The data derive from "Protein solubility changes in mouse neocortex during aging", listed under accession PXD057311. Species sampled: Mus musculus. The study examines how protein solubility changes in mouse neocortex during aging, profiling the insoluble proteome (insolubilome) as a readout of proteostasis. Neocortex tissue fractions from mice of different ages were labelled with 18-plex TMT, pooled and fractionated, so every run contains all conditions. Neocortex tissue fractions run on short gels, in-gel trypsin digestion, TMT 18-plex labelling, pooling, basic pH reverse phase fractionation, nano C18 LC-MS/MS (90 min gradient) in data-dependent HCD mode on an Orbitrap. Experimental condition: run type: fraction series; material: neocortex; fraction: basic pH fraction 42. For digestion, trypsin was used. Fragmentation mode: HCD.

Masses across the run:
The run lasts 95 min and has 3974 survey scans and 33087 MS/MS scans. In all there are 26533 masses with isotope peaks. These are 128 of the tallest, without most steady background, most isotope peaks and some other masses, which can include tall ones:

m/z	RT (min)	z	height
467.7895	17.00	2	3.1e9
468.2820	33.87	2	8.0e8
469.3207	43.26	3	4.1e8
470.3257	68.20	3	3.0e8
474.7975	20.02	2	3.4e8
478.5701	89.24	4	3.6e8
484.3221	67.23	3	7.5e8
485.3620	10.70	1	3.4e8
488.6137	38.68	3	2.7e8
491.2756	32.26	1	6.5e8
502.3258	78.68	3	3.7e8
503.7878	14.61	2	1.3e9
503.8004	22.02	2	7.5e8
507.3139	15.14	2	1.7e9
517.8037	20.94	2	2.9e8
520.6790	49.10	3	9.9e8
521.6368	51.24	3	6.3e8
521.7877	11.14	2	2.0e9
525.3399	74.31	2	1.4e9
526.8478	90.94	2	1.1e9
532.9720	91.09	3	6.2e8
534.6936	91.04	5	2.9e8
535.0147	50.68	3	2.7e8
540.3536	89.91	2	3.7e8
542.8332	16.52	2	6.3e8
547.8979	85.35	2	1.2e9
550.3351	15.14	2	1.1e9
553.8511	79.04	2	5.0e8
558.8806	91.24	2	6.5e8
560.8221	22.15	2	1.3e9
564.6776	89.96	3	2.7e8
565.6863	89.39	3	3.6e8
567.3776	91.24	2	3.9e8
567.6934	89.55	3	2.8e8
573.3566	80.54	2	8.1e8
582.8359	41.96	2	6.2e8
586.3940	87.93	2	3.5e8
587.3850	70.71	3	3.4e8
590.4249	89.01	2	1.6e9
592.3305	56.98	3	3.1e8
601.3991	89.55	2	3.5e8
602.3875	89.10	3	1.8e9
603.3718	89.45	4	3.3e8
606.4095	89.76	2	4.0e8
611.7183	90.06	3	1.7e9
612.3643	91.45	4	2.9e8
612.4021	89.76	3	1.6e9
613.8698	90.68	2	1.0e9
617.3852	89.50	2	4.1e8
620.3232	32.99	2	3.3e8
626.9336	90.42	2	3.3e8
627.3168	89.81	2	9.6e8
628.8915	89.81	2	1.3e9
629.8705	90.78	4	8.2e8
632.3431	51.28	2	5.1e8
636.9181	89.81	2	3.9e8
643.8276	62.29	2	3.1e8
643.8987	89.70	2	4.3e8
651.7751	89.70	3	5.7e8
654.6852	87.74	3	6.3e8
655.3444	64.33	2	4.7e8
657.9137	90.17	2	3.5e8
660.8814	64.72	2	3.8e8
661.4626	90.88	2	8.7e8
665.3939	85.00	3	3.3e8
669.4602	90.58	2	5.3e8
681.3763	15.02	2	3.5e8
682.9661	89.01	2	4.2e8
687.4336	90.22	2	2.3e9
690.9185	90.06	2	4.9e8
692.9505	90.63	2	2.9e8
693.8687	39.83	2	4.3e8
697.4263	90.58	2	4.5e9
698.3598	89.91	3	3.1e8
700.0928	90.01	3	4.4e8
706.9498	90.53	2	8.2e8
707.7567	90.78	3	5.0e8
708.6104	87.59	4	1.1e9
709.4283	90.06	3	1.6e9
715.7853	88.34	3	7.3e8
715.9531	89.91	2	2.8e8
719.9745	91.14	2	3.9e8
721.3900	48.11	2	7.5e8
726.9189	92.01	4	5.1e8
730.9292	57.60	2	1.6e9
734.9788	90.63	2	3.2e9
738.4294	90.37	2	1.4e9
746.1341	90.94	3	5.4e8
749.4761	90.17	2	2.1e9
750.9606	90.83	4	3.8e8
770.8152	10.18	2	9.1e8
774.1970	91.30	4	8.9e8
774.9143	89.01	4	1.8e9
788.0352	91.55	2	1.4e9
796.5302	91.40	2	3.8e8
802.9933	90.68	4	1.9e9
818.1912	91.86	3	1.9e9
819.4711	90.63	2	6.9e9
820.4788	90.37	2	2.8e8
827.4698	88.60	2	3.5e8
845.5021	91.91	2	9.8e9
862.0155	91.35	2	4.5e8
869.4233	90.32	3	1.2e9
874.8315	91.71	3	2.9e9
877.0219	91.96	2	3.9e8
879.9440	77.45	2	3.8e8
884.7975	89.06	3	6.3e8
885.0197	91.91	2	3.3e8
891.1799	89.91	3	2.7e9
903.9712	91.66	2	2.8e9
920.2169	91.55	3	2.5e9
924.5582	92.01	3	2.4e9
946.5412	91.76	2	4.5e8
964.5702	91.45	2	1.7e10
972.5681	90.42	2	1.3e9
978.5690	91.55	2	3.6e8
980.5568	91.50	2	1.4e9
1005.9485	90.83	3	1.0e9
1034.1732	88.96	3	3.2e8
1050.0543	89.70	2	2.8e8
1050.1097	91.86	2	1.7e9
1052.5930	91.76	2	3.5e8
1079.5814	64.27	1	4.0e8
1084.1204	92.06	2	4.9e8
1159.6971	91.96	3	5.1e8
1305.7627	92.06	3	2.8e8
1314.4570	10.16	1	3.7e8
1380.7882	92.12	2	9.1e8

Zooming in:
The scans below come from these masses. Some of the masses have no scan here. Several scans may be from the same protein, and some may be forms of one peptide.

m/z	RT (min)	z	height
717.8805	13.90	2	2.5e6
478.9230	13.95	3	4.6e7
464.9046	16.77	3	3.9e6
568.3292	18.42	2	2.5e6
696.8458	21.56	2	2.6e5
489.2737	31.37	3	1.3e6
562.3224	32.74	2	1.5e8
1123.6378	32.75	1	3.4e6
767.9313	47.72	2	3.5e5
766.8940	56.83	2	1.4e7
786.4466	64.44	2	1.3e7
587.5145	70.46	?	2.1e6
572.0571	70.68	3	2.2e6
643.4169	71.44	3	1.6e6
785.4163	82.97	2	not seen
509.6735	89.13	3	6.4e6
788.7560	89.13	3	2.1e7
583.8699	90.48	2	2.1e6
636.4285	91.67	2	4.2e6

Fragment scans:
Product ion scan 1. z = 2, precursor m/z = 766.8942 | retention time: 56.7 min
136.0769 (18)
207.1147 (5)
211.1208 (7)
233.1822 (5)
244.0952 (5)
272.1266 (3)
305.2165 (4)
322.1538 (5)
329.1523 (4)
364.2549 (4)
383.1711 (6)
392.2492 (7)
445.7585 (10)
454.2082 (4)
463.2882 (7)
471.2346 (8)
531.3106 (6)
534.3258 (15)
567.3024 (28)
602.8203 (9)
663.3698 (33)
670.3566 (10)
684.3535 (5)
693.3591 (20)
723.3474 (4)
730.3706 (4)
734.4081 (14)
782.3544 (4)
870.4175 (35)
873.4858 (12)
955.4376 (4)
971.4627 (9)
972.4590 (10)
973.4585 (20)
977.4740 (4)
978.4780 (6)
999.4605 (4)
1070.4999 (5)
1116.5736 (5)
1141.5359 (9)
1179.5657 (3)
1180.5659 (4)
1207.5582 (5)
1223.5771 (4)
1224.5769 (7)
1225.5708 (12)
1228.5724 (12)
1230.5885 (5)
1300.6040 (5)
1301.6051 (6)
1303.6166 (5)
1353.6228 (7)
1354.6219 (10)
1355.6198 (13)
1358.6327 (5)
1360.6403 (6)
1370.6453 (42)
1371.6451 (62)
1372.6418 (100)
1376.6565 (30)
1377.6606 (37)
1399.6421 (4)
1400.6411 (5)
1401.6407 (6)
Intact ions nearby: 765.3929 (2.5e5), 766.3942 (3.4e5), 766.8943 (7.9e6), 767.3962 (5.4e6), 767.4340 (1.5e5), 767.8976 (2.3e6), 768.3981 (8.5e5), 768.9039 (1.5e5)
Peptide call: [+304.2071]-SAAEARQDAYF
Assignment confidence: near certain, 99%
From: TBC1 domain family member 10B (Tbc1d10b, Q8BHL3)
Peak annotations: 136.08 [imm. Y], 272.13 [internal-AAE], 305.22 [tag ion], 329.15 [y2], 364.25 [a1], 392.25 [b1], 445.76 [b6(2+)], 463.29 [b2], 471.23 [internal-ARQD], 534.33 [b3], 567.30 [b8(2+)], 602.82 [b9(2+)], 663.37 [b4], 684.35 [b10(2+)], 734.41 [b5], 782.35 [y6-NH3], 870.42 [y7], 873.49 [b6-NH3], 999.46 [y8], 1070.50 [y9], 1116.57 [b8-NH3], 1141.54 [y10]

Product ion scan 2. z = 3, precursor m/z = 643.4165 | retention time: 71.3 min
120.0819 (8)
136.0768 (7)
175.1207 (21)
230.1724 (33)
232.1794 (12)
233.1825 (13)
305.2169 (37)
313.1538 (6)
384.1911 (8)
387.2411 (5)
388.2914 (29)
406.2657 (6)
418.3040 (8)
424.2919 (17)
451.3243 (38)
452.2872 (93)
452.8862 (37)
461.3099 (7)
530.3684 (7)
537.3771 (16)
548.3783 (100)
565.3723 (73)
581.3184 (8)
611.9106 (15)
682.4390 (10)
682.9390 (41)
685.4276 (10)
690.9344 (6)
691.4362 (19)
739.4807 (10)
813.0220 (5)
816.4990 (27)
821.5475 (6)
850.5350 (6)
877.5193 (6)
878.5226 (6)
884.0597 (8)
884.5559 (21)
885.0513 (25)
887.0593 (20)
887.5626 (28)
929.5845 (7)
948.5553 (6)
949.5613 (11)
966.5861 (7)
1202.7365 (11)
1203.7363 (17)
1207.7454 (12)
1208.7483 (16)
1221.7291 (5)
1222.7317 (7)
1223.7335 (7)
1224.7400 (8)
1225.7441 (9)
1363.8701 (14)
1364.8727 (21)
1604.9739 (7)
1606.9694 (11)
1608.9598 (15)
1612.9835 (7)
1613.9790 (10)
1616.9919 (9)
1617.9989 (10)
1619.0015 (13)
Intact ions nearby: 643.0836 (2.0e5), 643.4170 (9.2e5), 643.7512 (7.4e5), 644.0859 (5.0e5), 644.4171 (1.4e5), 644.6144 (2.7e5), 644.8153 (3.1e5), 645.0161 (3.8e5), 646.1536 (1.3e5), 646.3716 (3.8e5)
Peptide call: [+304.2071]-FIPSQAK[+304.2071]PK[+304.2071]
Assignment confidence: near certain, 99%
From: Striated muscle-specific serine/threonine-protein kinase (Speg, Q62407)
Peak annotations: 120.08 [imm. F], 305.22 [tag ion], 313.15 [internal-PSQ], 384.19 [internal-PSQA], 424.29 [a1], 451.32 [y1], 452.29 [b1], 530.37 [y2-H2O], 537.38 [a2], 548.38 [y2], 565.37 [b2], 682.44 [y7(2+)], 690.93 [b7(2+)], 816.50 [internal-PSQAK[+304.2071]], 877.52 [b5], 878.52 [b5 M+1], 948.56 [b6], 1363.87 [y7], 1364.87 [y7 M+1]

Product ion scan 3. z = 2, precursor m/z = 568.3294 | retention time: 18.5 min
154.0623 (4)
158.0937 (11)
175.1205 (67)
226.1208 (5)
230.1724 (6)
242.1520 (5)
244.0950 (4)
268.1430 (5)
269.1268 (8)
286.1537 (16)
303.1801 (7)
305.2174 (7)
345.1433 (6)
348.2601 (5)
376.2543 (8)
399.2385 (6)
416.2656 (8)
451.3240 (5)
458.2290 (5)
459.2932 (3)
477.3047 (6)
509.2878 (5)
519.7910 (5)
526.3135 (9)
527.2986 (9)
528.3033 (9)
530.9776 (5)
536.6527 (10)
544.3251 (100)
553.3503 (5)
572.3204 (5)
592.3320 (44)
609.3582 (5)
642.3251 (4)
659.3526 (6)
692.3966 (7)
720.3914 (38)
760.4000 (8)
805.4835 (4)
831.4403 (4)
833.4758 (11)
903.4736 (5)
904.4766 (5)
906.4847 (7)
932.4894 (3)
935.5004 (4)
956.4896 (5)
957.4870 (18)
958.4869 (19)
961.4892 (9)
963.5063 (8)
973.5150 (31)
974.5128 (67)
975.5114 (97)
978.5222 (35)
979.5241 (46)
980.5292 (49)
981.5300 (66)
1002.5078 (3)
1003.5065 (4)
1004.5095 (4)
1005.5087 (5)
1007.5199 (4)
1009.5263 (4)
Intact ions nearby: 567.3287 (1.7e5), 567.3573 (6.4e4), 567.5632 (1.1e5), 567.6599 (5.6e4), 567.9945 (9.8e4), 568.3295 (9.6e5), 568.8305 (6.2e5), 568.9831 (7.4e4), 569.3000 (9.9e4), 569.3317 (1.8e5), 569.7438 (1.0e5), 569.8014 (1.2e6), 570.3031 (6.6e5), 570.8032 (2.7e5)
Peptide call: [+304.2071]-ATDQLQR
Assignment confidence: near certain, 99%
From: Syntaxin-12 (Stx12, Q9ER00)
Peak annotations: 158.09 [y1-NH3], 175.12 [y1], 286.15 [y2-NH3], 303.18 [y2], 305.22 [tag ion], 345.14 [internal-TDQ], 348.26 [a1], 376.25 [b1], 399.24 [y3-NH3], 416.27 [y3], 458.23 [internal-TDQL], 459.29 [b2-H2O], 477.30 [b2], 526.31 [y4-H2O], 527.30 [y4-NH3], 544.33 [y4], 592.33 [b3], 642.33 [y5-NH3], 659.35 [y5], 692.40 [a4], 720.39 [b4], 760.40 [y6], 805.48 [a5], 833.48 [b5]

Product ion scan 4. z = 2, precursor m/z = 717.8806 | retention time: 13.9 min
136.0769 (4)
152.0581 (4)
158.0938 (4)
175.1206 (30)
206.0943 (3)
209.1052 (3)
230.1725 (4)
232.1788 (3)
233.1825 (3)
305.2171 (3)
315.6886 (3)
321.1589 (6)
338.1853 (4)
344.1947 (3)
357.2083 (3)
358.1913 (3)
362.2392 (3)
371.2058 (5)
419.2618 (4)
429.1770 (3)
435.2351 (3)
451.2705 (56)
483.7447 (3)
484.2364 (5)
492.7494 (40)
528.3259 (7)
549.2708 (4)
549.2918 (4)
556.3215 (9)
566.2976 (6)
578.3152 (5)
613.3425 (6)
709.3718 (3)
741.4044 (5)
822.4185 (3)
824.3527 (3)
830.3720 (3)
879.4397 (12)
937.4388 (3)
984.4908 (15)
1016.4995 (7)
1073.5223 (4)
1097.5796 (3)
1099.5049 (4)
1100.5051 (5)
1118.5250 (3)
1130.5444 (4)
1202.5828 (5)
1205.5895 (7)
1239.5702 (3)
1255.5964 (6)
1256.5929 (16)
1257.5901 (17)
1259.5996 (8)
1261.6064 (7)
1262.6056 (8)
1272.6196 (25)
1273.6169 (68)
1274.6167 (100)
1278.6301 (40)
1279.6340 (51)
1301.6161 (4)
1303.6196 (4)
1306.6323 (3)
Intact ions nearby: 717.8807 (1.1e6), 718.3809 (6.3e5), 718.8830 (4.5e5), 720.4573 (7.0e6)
Peptide call: [+304.2071]-GGHGQQDLYR
Assignment confidence: near certain, 99%
From: TBC1 domain family member 10B (Tbc1d10b, Q8BHL3)
Peak annotations: 136.08 [imm. Y], 158.09 [y1-NH3], 175.12 [y1], 305.22 [tag ion], 321.16 [y2-NH3], 338.19 [y2], 362.24 [b1], 371.21 [b5(2+)], 419.26 [b2], 429.18 [internal-GQQD], 435.24 [b6(2+)], 451.27 [y3], 483.74 [b7-H2O(2+)], 484.24 [b7-NH3(2+)], 492.75 [b7(2+)], 528.33 [a3], 549.27 [y4-NH3], 549.29 [b8(2+)], 556.32 [b3], 566.30 [y4], 613.34 [b4], 709.37 [prec-NH3(2+)], 741.40 [b5], 822.42 [y6], 879.44 [y7], 984.49 [b7], 1016.50 [y8], 1073.52 [y9], 1097.58 [b8]

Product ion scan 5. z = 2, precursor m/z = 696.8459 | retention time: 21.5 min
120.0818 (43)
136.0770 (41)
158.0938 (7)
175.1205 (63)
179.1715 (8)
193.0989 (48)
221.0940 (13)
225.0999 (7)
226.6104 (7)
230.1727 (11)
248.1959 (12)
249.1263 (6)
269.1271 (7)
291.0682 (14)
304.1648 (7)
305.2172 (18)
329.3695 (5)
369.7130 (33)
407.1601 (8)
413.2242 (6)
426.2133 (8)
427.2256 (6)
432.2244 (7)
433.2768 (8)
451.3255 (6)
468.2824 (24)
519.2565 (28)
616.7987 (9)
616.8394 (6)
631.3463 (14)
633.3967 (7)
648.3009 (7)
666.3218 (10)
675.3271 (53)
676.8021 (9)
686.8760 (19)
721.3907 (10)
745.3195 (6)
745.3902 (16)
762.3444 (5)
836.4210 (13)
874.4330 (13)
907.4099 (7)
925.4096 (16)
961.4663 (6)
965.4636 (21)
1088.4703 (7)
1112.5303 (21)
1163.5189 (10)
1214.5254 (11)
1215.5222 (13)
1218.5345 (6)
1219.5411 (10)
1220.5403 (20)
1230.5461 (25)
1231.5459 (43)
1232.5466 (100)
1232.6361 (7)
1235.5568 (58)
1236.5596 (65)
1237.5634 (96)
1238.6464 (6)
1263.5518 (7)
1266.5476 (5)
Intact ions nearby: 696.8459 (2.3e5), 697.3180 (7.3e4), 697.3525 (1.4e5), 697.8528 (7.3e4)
Peptide call: [+304.2071]-YYNESQER
Assignment confidence: near certain, 99%
From: MKIAA0218 protein (Tatdn2, Q571H2)
Peak annotations: 136.08 [imm. Y], 158.09 [y1-NH3], 175.12 [y1], 304.16 [y2], 305.22 [tag ion], 407.16 [internal-YNE], 432.22 [y3], 468.28 [b1], 519.26 [y4], 631.35 [b2], 648.30 [y5], 745.32 [y6-NH3], 745.39 [b3], 762.34 [y6], 874.43 [b4], 925.41 [y7], 961.47 [b5]

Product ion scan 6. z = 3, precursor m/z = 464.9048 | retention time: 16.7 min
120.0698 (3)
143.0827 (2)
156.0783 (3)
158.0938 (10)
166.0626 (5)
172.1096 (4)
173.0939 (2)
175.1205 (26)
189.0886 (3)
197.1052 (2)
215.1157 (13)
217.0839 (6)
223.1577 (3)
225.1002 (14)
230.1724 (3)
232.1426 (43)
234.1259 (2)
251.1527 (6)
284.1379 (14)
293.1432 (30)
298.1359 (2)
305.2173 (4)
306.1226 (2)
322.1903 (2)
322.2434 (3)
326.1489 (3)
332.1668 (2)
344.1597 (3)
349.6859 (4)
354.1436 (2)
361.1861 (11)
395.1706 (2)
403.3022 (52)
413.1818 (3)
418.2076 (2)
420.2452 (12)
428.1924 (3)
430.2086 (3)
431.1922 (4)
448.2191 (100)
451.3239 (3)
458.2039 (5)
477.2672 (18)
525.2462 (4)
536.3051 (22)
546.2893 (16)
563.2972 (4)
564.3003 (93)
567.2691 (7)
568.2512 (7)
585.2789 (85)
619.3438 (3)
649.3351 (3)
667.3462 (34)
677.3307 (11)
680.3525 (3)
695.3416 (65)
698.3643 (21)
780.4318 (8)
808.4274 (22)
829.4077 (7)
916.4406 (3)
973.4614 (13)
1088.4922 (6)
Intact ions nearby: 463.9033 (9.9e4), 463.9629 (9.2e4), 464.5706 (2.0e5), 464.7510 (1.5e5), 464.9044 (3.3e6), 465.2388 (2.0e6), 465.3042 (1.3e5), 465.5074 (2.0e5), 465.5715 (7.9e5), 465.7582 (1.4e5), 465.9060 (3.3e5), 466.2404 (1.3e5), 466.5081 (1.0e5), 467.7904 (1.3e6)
Peptide call: [+304.2071]-DGSMLHSEGR
Assignment confidence: near certain, 99%
From: Striated muscle-specific serine/threonine-protein kinase (Speg, Q62407)
Peak annotations: 158.09 [y1-NH3], 175.12 [y1], 189.09 [internal-SE-CO], 197.11 [internal-HS-CO], 215.12 [y2-NH3], 217.08 [internal-SE], 223.16 [internal-LH-CO], 225.10 [internal-HS], 232.14 [y2], 251.15 [internal-LH], 284.14 [y5-H2O(2+)], 293.14 [y5(2+)], 305.22 [tag ion], 332.17 [internal-SML], 344.16 [y3-NH3], 349.69 [y6(2+)], 354.14 [internal-HSE], 361.19 [y3], 420.25 [b1], 430.21 [y4-H2O], 431.19 [y4-NH3], 448.22 [y4], 477.27 [b2], 536.31 [a3], 546.29 [b3-H2O], 564.30 [b3], 567.27 [y5-H2O], 568.25 [y5-NH3], 585.28 [y5], 667.35 [a4], 677.33 [b4-H2O], 680.35 [y6-H2O], 695.34 [b4], 698.36 [y6], 780.43 [a5], 808.43 [b5], 829.41 [y7], 916.44 [y8], 973.46 [y9]

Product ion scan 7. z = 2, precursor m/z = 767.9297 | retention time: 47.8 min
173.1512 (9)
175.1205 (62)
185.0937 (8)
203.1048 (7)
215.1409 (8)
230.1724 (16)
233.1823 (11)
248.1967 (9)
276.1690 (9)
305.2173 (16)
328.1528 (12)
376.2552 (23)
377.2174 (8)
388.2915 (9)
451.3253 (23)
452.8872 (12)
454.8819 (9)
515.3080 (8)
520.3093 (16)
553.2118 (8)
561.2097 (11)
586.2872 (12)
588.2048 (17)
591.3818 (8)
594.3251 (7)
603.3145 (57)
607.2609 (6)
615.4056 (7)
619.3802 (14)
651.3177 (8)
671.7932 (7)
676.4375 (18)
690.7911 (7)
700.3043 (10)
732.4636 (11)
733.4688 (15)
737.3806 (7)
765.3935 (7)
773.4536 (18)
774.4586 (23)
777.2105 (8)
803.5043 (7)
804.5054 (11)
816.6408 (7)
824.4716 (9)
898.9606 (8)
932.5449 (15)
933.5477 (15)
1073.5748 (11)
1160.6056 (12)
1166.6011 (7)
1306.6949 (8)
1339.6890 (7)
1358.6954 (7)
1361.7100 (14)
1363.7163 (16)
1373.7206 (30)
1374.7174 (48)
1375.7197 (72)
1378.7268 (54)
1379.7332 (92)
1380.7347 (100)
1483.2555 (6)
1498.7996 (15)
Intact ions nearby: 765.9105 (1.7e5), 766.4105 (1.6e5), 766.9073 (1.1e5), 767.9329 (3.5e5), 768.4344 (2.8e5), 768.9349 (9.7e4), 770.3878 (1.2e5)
Peptide call: [+304.2071]-ASGVIAEPETTR
Assignment confidence: near certain, 99%
From: Protein phosphatase Mn(2+)-dependent 1K (Ppm1k, Q8BXN7)
Peak annotations: 175.12 [y1], 276.17 [y2], 305.22 [tag ion], 328.15 [internal-PET], 376.26 [b1], 377.22 [y3], 520.31 [b3], 586.29 [y5-NH3], 591.38 [a4], 603.31 [y5], 619.38 [b4], 732.46 [b5], 803.50 [b6], 932.54 [b7], 933.55 [b7 M+1]

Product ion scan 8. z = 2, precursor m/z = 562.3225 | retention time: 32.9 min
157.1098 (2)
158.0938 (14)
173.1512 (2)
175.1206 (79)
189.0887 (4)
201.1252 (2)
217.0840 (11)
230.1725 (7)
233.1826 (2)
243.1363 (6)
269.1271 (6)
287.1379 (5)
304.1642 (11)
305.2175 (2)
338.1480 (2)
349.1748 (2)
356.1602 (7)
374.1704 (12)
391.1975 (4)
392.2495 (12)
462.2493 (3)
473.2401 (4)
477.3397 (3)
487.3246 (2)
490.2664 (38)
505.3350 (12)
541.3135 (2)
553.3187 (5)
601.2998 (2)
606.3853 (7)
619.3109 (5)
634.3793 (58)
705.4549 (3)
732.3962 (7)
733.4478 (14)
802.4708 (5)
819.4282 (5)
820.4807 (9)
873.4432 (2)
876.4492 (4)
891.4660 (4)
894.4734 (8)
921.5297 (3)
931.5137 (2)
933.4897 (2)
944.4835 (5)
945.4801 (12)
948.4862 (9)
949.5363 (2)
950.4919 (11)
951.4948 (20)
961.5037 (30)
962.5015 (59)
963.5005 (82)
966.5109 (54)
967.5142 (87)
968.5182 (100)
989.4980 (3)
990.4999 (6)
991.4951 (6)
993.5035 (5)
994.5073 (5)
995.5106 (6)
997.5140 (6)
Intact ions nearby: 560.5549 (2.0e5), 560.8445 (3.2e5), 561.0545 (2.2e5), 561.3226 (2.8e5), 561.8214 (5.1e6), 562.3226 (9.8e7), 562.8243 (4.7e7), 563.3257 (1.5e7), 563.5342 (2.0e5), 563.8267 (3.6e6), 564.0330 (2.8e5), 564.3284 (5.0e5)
Peptide call: [+304.2071]-SLEVSER
Assignment confidence: near certain, 99%
From: cAMP-dependent protein kinase type II-beta regulatory subunit (Prkar2b, P31324)
Peak annotations: 157.11 [y1-H2O], 158.09 [y1-NH3], 175.12 [y1], 287.14 [y2-NH3], 304.16 [y2], 305.22 [tag ion], 374.17 [y3-NH3], 391.20 [y3], 392.25 [b1], 473.24 [y4-NH3], 477.34 [a2], 487.32 [b2-H2O], 490.27 [y4], 505.34 [b2], 553.32 [prec-H2O(2+)], 601.30 [y5-H2O], 606.39 [a3], 619.31 [y5], 634.38 [b3], 705.45 [a4], 732.40 [y6], 733.45 [b4], 802.47 [b5-H2O], 820.48 [b5], 931.51 [b6-H2O]

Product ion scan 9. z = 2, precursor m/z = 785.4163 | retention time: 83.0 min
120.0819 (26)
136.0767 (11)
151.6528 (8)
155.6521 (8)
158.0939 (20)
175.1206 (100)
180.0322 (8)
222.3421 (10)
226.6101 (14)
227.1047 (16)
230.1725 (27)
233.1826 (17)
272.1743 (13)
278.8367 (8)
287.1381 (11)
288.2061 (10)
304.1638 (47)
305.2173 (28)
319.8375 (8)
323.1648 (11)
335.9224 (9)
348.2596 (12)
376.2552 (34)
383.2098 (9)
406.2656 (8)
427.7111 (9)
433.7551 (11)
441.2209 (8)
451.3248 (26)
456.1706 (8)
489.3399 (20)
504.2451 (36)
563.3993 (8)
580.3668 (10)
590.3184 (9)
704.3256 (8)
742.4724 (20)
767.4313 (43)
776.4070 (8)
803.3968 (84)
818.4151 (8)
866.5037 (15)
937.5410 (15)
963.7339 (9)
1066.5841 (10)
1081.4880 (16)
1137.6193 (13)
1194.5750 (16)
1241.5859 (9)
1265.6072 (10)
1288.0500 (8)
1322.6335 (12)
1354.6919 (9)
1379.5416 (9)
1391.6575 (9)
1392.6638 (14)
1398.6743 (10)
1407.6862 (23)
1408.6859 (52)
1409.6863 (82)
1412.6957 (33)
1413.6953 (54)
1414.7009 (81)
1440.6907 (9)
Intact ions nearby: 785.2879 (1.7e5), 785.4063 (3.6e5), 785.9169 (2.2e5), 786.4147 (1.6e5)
Peptide call: [+304.2071]-ALYDVAEAEER
Assignment confidence: near certain, 99%
From: Metabotropic glutamate receptor 5 (Grm5, Q3UVX5)
Peak annotations: 136.08 [imm. Y], 158.09 [y1-NH3], 175.12 [y1], 287.14 [y2-NH3], 304.16 [y2], 305.22 [tag ion], 348.26 [a1], 376.26 [b1], 489.34 [b2], 504.25 [y4], 704.33 [y6], 767.43 [b4], 776.41 [prec-H2O(2+)], 803.40 [y7], 866.50 [b5], 937.54 [b6], 1066.58 [b7], 1081.49 [y9], 1137.62 [b8], 1194.58 [y10]

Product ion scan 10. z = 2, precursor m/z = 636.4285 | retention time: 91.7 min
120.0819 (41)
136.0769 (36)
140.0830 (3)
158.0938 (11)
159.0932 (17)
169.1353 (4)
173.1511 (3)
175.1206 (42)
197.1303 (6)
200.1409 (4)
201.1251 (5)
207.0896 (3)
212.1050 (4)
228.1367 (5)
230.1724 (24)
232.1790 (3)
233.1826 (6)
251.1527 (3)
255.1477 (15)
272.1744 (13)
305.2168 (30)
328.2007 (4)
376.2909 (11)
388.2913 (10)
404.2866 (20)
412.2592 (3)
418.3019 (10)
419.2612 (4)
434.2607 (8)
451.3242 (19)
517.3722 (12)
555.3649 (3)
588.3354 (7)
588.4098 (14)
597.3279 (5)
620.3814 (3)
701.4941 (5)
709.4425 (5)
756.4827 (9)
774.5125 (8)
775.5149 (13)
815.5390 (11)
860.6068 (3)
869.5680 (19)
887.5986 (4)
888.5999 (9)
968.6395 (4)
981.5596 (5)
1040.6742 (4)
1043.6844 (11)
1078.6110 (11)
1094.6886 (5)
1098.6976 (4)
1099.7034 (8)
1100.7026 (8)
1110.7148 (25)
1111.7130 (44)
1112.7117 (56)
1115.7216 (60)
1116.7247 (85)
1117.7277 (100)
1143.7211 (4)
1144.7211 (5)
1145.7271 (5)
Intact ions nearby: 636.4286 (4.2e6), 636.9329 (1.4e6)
Peptide call: [+304.2071]-VISLGLLPR
Assignment confidence: near certain, 99%
From: Dihydroorotate dehydrogenase (quinone), mitochondrial (Dhodh, O35435)
Peak annotations: 158.09 [y1-NH3], 175.12 [y1], 255.15 [y2-NH3], 272.17 [y2], 305.22 [tag ion], 376.29 [a1], 404.29 [b1], 517.37 [b2], 555.36 [y5], 774.51 [b5], 887.60 [b6]

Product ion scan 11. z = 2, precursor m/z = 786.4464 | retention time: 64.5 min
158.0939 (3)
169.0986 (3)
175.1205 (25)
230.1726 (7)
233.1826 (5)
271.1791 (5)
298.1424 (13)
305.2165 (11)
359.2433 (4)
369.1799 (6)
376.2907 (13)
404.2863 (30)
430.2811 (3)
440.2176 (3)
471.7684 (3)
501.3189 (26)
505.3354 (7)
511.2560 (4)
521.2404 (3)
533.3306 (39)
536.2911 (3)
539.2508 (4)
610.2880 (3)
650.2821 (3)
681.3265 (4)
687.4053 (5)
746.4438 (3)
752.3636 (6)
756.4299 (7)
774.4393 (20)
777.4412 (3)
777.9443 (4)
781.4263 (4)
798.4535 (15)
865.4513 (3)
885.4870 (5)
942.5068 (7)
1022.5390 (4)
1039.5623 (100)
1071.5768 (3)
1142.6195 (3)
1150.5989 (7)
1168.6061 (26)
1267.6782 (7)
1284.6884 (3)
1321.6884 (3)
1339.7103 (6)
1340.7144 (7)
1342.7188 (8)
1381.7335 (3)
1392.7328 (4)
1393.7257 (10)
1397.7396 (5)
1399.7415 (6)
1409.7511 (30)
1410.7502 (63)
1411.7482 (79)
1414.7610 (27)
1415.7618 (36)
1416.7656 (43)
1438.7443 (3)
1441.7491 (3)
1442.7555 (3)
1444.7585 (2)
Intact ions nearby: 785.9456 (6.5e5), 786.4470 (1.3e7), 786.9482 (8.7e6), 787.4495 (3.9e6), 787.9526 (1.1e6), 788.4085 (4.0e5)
Peptide call: [+304.2071]-VEPGSPAEAAALR
Assignment confidence: near certain, 99%
From: Na(+)/H(+) exchange regulatory cofactor NHE-RF2 (Nherf2, Q9JHL1)
Peak annotations: 158.09 [y1-NH3], 169.10 [internal-PA], 175.12 [y1], 271.18 [y2-NH3], 298.14 [internal-PAE], 305.22 [tag ion], 359.24 [y3], 369.18 [internal-PAEA], 376.29 [a1], 404.29 [b1], 430.28 [y4], 440.22 [internal-PAEAA], 501.32 [y5], 505.34 [a2], 511.26 [internal-PAEAAA], 533.33 [b2], 539.25 [internal-PGSPAE], 687.41 [b4], 746.44 [a5], 756.43 [b5-H2O], 774.44 [b5], 777.44 [prec-H2O(2+)], 777.94 [prec-H2O(2+) M+1], 781.43 [y8-NH3], 798.45 [y8], 885.49 [y9], 942.51 [y10], 1022.54 [y11-NH3], 1039.56 [y11], 1071.58 [b8], 1142.62 [b9], 1150.60 [y12-H2O], 1168.61 [y12], 1284.69 [b11]

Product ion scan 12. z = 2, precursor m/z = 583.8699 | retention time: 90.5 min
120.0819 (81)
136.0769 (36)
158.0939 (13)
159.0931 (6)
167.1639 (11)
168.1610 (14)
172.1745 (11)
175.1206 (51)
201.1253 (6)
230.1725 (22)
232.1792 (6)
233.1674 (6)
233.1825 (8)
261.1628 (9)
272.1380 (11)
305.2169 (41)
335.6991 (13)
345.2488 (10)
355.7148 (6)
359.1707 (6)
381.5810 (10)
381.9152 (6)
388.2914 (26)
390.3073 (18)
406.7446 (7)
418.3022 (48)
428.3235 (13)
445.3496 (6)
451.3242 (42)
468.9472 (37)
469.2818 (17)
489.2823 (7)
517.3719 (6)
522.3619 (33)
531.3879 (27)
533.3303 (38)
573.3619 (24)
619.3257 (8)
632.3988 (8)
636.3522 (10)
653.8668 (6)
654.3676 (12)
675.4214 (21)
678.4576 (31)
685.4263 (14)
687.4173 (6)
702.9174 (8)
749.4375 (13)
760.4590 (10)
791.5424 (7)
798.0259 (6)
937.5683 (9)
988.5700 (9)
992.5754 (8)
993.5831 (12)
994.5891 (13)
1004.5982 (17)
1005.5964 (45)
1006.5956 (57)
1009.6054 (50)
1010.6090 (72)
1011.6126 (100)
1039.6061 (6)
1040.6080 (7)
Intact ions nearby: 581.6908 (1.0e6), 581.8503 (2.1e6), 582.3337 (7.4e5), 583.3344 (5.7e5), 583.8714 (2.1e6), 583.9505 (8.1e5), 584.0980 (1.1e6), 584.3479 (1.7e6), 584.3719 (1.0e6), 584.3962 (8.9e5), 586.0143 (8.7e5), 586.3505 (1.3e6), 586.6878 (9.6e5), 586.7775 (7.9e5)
Peptide call: [+304.2071]-LIFLSNR
Assignment confidence: near certain, 99%
From: eEF1A lysine and N-terminal methyltransferase (Mettl13, Q91YR5)
Peak annotations: 120.08 [imm. F], 158.09 [y1-NH3], 175.12 [y1], 272.14 [y2-NH3], 305.22 [tag ion], 359.17 [y3-NH3], 390.31 [a1], 418.30 [b1], 489.28 [y4], 531.39 [b2], 619.33 [y5-NH3], 636.35 [y5], 678.46 [b3], 749.44 [y6], 791.54 [b4]

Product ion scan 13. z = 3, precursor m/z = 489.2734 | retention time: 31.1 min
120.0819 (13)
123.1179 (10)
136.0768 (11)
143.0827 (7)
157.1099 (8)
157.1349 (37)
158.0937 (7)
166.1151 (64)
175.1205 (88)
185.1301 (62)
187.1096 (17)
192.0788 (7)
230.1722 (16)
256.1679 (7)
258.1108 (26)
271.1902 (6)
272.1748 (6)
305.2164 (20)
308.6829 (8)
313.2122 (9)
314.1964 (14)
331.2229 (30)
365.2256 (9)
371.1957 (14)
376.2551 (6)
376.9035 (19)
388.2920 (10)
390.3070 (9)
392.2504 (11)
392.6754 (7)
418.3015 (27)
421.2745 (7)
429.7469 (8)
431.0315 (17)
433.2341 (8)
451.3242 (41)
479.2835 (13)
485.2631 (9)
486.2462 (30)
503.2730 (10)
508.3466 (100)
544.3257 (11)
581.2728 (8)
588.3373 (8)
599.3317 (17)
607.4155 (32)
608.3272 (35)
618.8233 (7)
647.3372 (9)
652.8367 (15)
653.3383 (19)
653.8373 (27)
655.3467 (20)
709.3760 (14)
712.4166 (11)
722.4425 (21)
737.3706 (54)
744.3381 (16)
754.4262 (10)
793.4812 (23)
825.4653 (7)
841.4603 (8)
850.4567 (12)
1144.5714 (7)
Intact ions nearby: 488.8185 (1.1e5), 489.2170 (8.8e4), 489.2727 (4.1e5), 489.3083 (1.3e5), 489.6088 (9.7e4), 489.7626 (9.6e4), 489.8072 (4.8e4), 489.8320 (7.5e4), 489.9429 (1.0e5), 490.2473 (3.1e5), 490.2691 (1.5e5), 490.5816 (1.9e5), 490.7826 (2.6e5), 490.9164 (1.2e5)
Peptide call: [+304.2071]-SSEELLGDRR
Assignment confidence: near certain, 99%
From: MKIAA0218 protein (Tatdn2, Q571H2)
Peak annotations: 157.11 [y1-H2O], 158.09 [y1-NH3], 166.12 [y2(2+)], 175.12 [y1], 305.22 [tag ion], 308.68 [y5(2+)], 313.21 [y2-H2O], 314.20 [y2-NH3], 331.22 [y2], 365.23 [y6(2+)], 392.25 [b1], 429.75 [y7(2+)], 479.28 [b2], 485.26 [y4-H2O], 486.25 [y4-NH3], 503.27 [y4], 599.33 [y5-NH3], 608.33 [b3], 709.38 [a4], 712.42 [y6-NH3], 737.37 [b4], 841.46 [y7-NH3], 850.46 [b5]

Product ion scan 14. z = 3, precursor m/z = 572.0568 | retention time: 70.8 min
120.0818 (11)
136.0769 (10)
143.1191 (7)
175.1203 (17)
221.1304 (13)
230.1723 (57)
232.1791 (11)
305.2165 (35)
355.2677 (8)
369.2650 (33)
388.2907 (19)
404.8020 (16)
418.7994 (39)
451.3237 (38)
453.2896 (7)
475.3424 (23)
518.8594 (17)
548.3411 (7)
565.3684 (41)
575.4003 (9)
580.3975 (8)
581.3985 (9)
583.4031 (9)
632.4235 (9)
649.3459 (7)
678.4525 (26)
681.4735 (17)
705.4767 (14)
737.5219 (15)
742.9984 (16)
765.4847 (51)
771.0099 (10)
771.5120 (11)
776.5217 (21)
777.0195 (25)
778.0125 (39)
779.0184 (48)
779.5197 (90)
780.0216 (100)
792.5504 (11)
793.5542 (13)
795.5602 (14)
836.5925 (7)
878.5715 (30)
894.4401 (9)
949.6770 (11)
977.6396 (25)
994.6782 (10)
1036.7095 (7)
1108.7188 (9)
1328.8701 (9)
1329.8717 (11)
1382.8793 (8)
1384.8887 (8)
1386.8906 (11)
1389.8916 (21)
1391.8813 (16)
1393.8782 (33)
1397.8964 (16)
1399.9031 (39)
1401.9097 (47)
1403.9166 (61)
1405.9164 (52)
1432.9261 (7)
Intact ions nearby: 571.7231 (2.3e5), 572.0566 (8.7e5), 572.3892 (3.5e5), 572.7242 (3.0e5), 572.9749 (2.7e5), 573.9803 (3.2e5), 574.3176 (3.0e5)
Peptide call: [+304.2071]-K[+304.2071]VISLNK[+304.2071]
Assignment confidence: near certain, 99%
From: Coiled-coil domain-containing protein 93 (Ccdc93, Q7TQK5)
Peak annotations: 305.22 [tag ion], 369.27 [b1(2+)], 418.80 [b2(2+)], 451.32 [y1], 475.34 [b3(2+)], 518.86 [b4(2+)], 548.34 [y2-NH3], 565.37 [y2], 575.40 [b5(2+)], 632.42 [b6(2+)], 678.45 [y3], 737.52 [b1], 765.48 [y4], 836.59 [b2], 878.57 [y5], 949.68 [b3], 977.64 [y6], 1036.71 [b4]

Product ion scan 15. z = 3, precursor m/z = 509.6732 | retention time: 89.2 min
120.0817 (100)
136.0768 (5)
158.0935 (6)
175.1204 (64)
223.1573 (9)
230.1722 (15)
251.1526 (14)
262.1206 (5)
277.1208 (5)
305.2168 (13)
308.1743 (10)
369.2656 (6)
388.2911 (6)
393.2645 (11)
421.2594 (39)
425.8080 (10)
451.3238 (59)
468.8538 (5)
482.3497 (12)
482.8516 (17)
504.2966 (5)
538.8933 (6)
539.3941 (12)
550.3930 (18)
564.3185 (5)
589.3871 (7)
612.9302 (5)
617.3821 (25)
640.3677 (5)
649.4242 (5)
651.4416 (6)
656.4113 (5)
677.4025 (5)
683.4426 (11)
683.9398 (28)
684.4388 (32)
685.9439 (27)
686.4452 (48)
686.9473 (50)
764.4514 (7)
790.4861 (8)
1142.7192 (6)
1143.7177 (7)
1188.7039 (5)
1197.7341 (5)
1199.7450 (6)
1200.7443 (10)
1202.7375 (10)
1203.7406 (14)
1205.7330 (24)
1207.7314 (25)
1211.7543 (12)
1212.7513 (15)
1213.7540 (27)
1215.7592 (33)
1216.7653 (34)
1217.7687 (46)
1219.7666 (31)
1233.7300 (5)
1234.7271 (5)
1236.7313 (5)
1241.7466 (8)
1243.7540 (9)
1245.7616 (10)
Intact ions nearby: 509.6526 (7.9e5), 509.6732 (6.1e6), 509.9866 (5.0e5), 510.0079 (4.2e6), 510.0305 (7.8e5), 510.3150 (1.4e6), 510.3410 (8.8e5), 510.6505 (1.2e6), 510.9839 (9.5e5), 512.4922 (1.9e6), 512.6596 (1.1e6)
Peptide call: [+304.2071]-K[+304.2071]LLLFER
Assignment confidence: near certain, 99%
From: Vacuolar protein sorting-associated protein 41 homolog (Vps41, Q5KU39)
Peak annotations: 120.08 [imm. F], 158.09 [y1-NH3], 175.12 [y1], 305.22 [tag ion], 369.27 [b1(2+)], 425.81 [b2(2+)], 482.35 [b3(2+)], 538.89 [b4(2+)], 564.32 [y4], 677.40 [y5], 790.49 [y6]

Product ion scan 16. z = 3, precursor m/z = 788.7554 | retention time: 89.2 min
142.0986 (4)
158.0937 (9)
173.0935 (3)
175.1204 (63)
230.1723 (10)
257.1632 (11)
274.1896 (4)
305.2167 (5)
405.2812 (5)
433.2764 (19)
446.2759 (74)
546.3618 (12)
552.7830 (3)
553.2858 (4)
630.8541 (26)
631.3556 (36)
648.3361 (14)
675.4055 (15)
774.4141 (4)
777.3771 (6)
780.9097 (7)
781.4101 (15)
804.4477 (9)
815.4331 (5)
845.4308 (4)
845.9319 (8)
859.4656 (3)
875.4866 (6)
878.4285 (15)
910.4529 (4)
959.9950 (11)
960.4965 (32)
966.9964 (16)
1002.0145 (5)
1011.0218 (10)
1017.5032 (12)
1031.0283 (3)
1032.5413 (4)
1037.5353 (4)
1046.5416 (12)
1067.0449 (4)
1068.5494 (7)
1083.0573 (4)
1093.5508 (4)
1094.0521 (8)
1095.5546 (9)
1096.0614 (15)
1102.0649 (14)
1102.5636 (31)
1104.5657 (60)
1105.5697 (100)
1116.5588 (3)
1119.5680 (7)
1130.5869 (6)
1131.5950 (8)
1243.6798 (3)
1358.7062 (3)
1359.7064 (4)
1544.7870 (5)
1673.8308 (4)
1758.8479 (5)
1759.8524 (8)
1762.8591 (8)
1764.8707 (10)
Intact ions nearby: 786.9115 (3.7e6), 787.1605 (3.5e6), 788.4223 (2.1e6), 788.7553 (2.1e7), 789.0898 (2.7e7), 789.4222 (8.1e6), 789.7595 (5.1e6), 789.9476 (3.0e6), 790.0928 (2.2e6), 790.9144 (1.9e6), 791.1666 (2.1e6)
Peptide call: [+304.2071]-QLEEANDLLRTESDTAVR
Assignment confidence: near certain, 99%
From: Rho-associated protein kinase 1 (Rock1, P70335)
Peak annotations: 158.09 [y1-NH3], 173.09 [internal-TA], 175.12 [y1], 257.16 [y2-NH3], 274.19 [y2], 305.22 [tag ion], 405.28 [a1], 433.28 [b1], 446.28 [y4], 546.36 [b2], 630.85 [y11(2+)], 631.36 [y11(2+) M+1], 648.34 [y6], 675.41 [b3], 777.38 [y7], 780.91 [y14(2+)], 804.45 [b4], 845.43 [y15(2+)], 845.93 [y15(2+) M+1], 875.49 [b5], 878.43 [y8], 960.00 [b14(2+)], 1002.01 [b15-NH3(2+)], 1017.50 [y9-NH3], 1104.57 [b7], 1130.59 [y10-NH3], 1131.60 [y10-NH3 M+1], 1243.68 [y11-NH3], 1358.71 [y12-NH3], 1359.71 [y12-NH3 M+1]

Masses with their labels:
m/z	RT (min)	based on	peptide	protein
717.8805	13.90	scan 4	[+304.2071]-GGHGQQDLYR	Tbc1d10b
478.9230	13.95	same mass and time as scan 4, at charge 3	[+304.2071]-GGHGQQDLYR	Tbc1d10b
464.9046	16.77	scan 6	[+304.2071]-DGSMLHSEGR	Speg
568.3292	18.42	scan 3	[+304.2071]-ATDQLQR	Stx12
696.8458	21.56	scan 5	[+304.2071]-YYNESQER	Tatdn2
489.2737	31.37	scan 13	[+304.2071]-SSEELLGDRR	Tatdn2
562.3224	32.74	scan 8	[+304.2071]-SLEVSER	Prkar2b
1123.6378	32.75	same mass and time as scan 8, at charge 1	[+304.2071]-SLEVSER	Prkar2b
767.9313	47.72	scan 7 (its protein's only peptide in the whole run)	[+304.2071]-ASGVIAEPETTR	Ppm1k (rests on one peptide)
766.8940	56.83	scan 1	[+304.2071]-SAAEARQDAYF	Tbc1d10b
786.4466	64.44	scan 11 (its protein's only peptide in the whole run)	[+304.2071]-VEPGSPAEAAALR	Nherf2 (rests on one peptide)
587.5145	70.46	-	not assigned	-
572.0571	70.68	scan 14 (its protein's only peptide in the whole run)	[+304.2071]-K[+304.2071]VISLNK[+304.2071]	Ccdc93 (rests on one peptide)
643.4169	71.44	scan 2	[+304.2071]-FIPSQAK[+304.2071]PK[+304.2071]	Speg
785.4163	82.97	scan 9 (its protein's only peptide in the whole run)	[+304.2071]-ALYDVAEAEER	Grm5 (rests on one peptide)
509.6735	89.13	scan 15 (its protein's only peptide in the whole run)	[+304.2071]-K[+304.2071]LLLFER	Vps41 (rests on one peptide)
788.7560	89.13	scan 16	[+304.2071]-QLEEANDLLRTESDTAVR	Rock1
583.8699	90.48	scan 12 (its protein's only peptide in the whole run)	[+304.2071]-LIFLSNR	Mettl13 (rests on one peptide)
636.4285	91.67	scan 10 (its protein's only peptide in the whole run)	[+304.2071]-VISLGLLPR	Dhodh (rests on one peptide)

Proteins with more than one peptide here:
- Scans 1 and 4: 2 peptides of TBC1 domain family member 10B (Tbc1d10b, Q8BHL3). These scans cover residues 407-416 and 788-798 of its 798 residues.
- Scans 2 and 6: 2 peptides of Striated muscle-specific serine/threonine-protein kinase (Speg, Q62407). These scans cover residues 763-772 and 1636-1644 of its 3262 residues.
- Scans 5 and 13: 2 peptides of MKIAA0218 protein (Tatdn2, Q571H2). These scans cover residues 322-331 and 605-612 of its 796 residues.